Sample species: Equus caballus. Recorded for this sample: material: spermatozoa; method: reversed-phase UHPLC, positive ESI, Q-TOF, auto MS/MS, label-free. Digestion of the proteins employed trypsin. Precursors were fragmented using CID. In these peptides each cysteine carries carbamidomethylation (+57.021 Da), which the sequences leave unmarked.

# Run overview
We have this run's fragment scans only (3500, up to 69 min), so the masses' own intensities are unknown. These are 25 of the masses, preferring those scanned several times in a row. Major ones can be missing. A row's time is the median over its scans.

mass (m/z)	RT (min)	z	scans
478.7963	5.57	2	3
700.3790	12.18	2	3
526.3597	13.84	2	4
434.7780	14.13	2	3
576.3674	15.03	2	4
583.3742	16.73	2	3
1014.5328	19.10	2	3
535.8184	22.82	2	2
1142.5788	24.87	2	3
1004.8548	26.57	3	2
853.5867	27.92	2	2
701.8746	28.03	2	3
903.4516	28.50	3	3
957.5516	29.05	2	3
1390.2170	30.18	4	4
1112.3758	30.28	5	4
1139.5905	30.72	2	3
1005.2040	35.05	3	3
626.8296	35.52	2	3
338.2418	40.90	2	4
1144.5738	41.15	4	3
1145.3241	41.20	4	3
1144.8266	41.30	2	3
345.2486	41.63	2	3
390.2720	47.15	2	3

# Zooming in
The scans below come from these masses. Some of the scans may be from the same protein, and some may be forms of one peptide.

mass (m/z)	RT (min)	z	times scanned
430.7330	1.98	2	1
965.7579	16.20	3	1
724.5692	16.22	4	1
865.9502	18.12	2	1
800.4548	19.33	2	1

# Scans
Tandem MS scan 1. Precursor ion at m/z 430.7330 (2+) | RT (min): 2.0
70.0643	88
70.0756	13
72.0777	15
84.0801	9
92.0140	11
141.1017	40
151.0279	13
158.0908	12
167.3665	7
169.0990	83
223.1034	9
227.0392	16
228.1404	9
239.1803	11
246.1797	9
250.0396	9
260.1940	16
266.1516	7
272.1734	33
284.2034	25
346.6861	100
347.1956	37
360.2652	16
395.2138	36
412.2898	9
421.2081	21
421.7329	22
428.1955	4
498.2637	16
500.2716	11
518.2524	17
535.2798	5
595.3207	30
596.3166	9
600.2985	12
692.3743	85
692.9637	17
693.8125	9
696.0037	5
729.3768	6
Best match: APPPPEPR (confidence 98%)
Assigned peaks: 70.0643 = imm. P, 141.1017 = a(2), 158.0908 = y(1)-17, 169.0990 = b(2), 266.1516 = b(3), 272.1734 = y(2), 346.6861 = y(6)^2, 395.2138 = y(7)^2, 421.2081 = int. PPPE, 421.7329 = parent-18^2, 498.2637 = y(4), 595.3207 = y(5), 692.3743 = y(6)

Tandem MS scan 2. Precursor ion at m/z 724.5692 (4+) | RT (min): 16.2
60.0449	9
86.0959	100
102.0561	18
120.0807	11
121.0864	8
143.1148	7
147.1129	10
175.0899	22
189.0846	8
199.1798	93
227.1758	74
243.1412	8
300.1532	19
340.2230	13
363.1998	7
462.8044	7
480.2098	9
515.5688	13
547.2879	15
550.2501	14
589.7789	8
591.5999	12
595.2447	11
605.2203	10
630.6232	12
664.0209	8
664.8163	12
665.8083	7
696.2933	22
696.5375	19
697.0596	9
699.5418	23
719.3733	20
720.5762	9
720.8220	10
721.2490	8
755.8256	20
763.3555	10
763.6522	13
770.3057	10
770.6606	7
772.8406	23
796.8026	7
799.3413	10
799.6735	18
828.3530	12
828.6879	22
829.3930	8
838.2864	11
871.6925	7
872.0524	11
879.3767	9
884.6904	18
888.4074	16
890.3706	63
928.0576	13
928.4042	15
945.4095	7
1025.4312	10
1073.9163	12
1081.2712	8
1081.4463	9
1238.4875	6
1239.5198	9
Best match: LLGESSFNCDDISEGENKHSEPSTSR (confidence 90%)
Assigned peaks: 60.0449 = imm. S, 86.0959 = imm. L/I, 102.0561 = imm. E, 120.0807 = imm. F, 199.1798 = a(2), 227.1758 = b(2), 300.1532 = int. LGE, 363.1998 = y(3), 515.5688 = y(14)^3, 547.2879 = y(5), 591.5999 = y(16)^3, 664.8163 = y(12)^2, 720.8220 = y(13)-17^2, 763.3555 = y(7), 772.8406 = y(14)^2, 799.3413 = y(21)^3, 799.6735 = y(21)^3+i, 828.3530 = y(22)^3, 828.6879 = y(22)^3+i, 829.3930 = y(15)^2, 890.3706 = y(24)^3, 928.0576 = y(25)^3, 1081.4463 = y(19)^2, 1238.4875 = b(11)

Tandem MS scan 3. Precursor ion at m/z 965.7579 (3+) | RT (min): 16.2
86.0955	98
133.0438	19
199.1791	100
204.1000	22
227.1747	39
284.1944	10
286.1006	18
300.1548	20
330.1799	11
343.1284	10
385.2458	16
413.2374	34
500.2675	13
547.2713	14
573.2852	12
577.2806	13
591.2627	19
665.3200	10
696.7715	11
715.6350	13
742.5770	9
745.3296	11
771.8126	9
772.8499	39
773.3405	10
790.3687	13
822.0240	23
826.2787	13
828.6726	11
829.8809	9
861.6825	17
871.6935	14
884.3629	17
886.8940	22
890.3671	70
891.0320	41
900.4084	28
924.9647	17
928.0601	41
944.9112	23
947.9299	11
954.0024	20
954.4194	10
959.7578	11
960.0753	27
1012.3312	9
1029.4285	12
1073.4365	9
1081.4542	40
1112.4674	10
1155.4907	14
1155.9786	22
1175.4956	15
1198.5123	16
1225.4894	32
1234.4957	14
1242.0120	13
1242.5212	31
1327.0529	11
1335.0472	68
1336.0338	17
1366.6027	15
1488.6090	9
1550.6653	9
Same neutral mass as scan 2, in a different charge state and at about the same time. Shared peaks include scan 2's b(2), y(14)^2, y(19)^2, y(24)^3 and y(25)^3.
Best match: LLGESSFNCDDISEGENKHSEPSTSR (confidence 90%)
Assigned peaks: 86.0955 = imm. L/I, 133.0438 = imm. C(cam), 199.1791 = a(2), 227.1747 = b(2), 284.1944 = b(3), 300.1548 = int. LGE, 413.2374 = b(4), 500.2675 = b(5), 547.2713 = y(5), 745.3296 = y(7)-18, 772.8499 = y(14)^2, 886.8940 = y(16)^2, 890.3671 = y(24)^3, 900.4084 = y(8), 928.0601 = y(25)^3, 959.7578 = parent-18^3, 960.0753 = parent-17^3, 1081.4542 = y(19)^2, 1198.5123 = y(21)^2, 1242.0120 = y(22)^2, 1242.5212 = y(22)^2+i, 1335.0472 = y(24)^2

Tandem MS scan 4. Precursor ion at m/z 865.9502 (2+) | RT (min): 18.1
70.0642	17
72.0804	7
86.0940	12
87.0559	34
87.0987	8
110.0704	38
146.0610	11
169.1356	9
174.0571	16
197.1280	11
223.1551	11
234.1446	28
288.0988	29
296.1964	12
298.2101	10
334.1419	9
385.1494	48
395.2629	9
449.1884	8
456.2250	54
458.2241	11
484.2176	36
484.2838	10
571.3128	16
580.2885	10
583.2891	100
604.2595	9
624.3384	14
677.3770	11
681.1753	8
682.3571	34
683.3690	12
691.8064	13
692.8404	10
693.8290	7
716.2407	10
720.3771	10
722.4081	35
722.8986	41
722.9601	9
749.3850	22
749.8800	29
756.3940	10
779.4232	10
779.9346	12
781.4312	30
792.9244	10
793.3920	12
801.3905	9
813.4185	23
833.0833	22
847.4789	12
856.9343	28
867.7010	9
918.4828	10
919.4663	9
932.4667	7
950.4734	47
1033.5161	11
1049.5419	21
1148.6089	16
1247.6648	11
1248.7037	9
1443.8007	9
Best match: [Acetyl]-MNPVVVVHGGGASHISK (confidence 99%)
Assigned peaks: 70.0642 = imm. P, 72.0804 = imm. V, 86.0940 = imm. L/I, 87.0559 = imm. N, 110.0704 = imm. H, 146.0610 = a(1), 174.0571 = b(1), 197.1280 = int. PV, 234.1446 = y(2), 288.0988 = b(2), 296.1964 = int. PVV, 298.2101 = int. VVV, 385.1494 = b(3), 395.2629 = int. PVVV, 456.2250 = a(4), 484.2176 = b(4), 484.2838 = y(4), 571.3128 = y(5), 583.2891 = b(5), 624.3384 = y(13)^2, 682.3571 = b(6), 692.8404 = b(14)^2, 722.4081 = y(15)^2, 749.3850 = b(15)^2, 749.8800 = b(15)^2+i, 756.3940 = y(8), 779.4232 = y(16)^2, 781.4312 = b(7), 813.4185 = y(9), 856.9343 = parent-18^2, 918.4828 = b(8), 932.4667 = y(10)-18, 950.4734 = y(10), 1049.5419 = y(11), 1148.6089 = y(12), 1247.6648 = y(13), 1443.8007 = y(15)

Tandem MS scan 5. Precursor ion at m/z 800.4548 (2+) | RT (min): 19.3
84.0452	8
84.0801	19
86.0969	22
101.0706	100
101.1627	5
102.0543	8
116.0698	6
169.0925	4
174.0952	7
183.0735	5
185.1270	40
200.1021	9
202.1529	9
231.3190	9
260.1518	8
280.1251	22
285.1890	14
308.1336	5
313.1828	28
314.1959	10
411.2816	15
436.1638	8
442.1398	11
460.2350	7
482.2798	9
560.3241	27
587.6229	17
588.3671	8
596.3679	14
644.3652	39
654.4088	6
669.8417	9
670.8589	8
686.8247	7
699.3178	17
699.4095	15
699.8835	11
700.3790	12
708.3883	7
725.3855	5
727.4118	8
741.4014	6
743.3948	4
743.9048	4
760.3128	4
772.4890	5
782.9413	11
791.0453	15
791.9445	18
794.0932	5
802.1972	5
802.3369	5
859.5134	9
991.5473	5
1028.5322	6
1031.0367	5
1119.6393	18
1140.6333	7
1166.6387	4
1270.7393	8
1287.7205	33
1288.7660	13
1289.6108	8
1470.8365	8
Best match: LAQPAPYSAIKEAIK (confidence 99%)
Assigned peaks: 84.0452 = imm. E-18, 84.0801 = imm. K-17, 86.0969 = imm. L/I, 101.0706 = imm. Q, 102.0543 = imm. E, 185.1270 = b(2), 285.1890 = a(3), 313.1828 = b(3), 560.3241 = y(10)^2, 588.3671 = y(5), 644.3652 = y(12)^2, 670.8589 = b(13)^2, 699.8835 = y(13)-17^2, 700.3790 = y(13)-17^2+i, 708.3883 = y(13)^2, 727.4118 = b(14)^2, 741.4014 = b(7), 743.9048 = y(14)^2, 772.4890 = y(7), 791.9445 = parent-17^2, 859.5134 = y(8), 1119.6393 = y(10), 1140.6333 = b(11), 1287.7205 = y(12)

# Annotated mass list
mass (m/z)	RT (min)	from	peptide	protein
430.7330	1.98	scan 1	APPPPEPR	GAPDHS
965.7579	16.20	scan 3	LLGESSFNCDDISEGENKHSEPSTSR	AKAP4
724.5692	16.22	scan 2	LLGESSFNCDDISEGENKHSEPSTSR	AKAP4
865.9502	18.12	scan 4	[Acetyl]-MNPVVVVHGGGASHISK	ASRGL1
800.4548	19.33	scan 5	LAQPAPYSAIKEAIK	GAPDHS

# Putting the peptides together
- Scans 1 and 5: 2 peptides of Glyceraldehyde-3-phosphate dehydrogenase (GAPDHS, A0A3Q2LU41). These scans cover residues 26-33 and 309-323 of its 396 residues.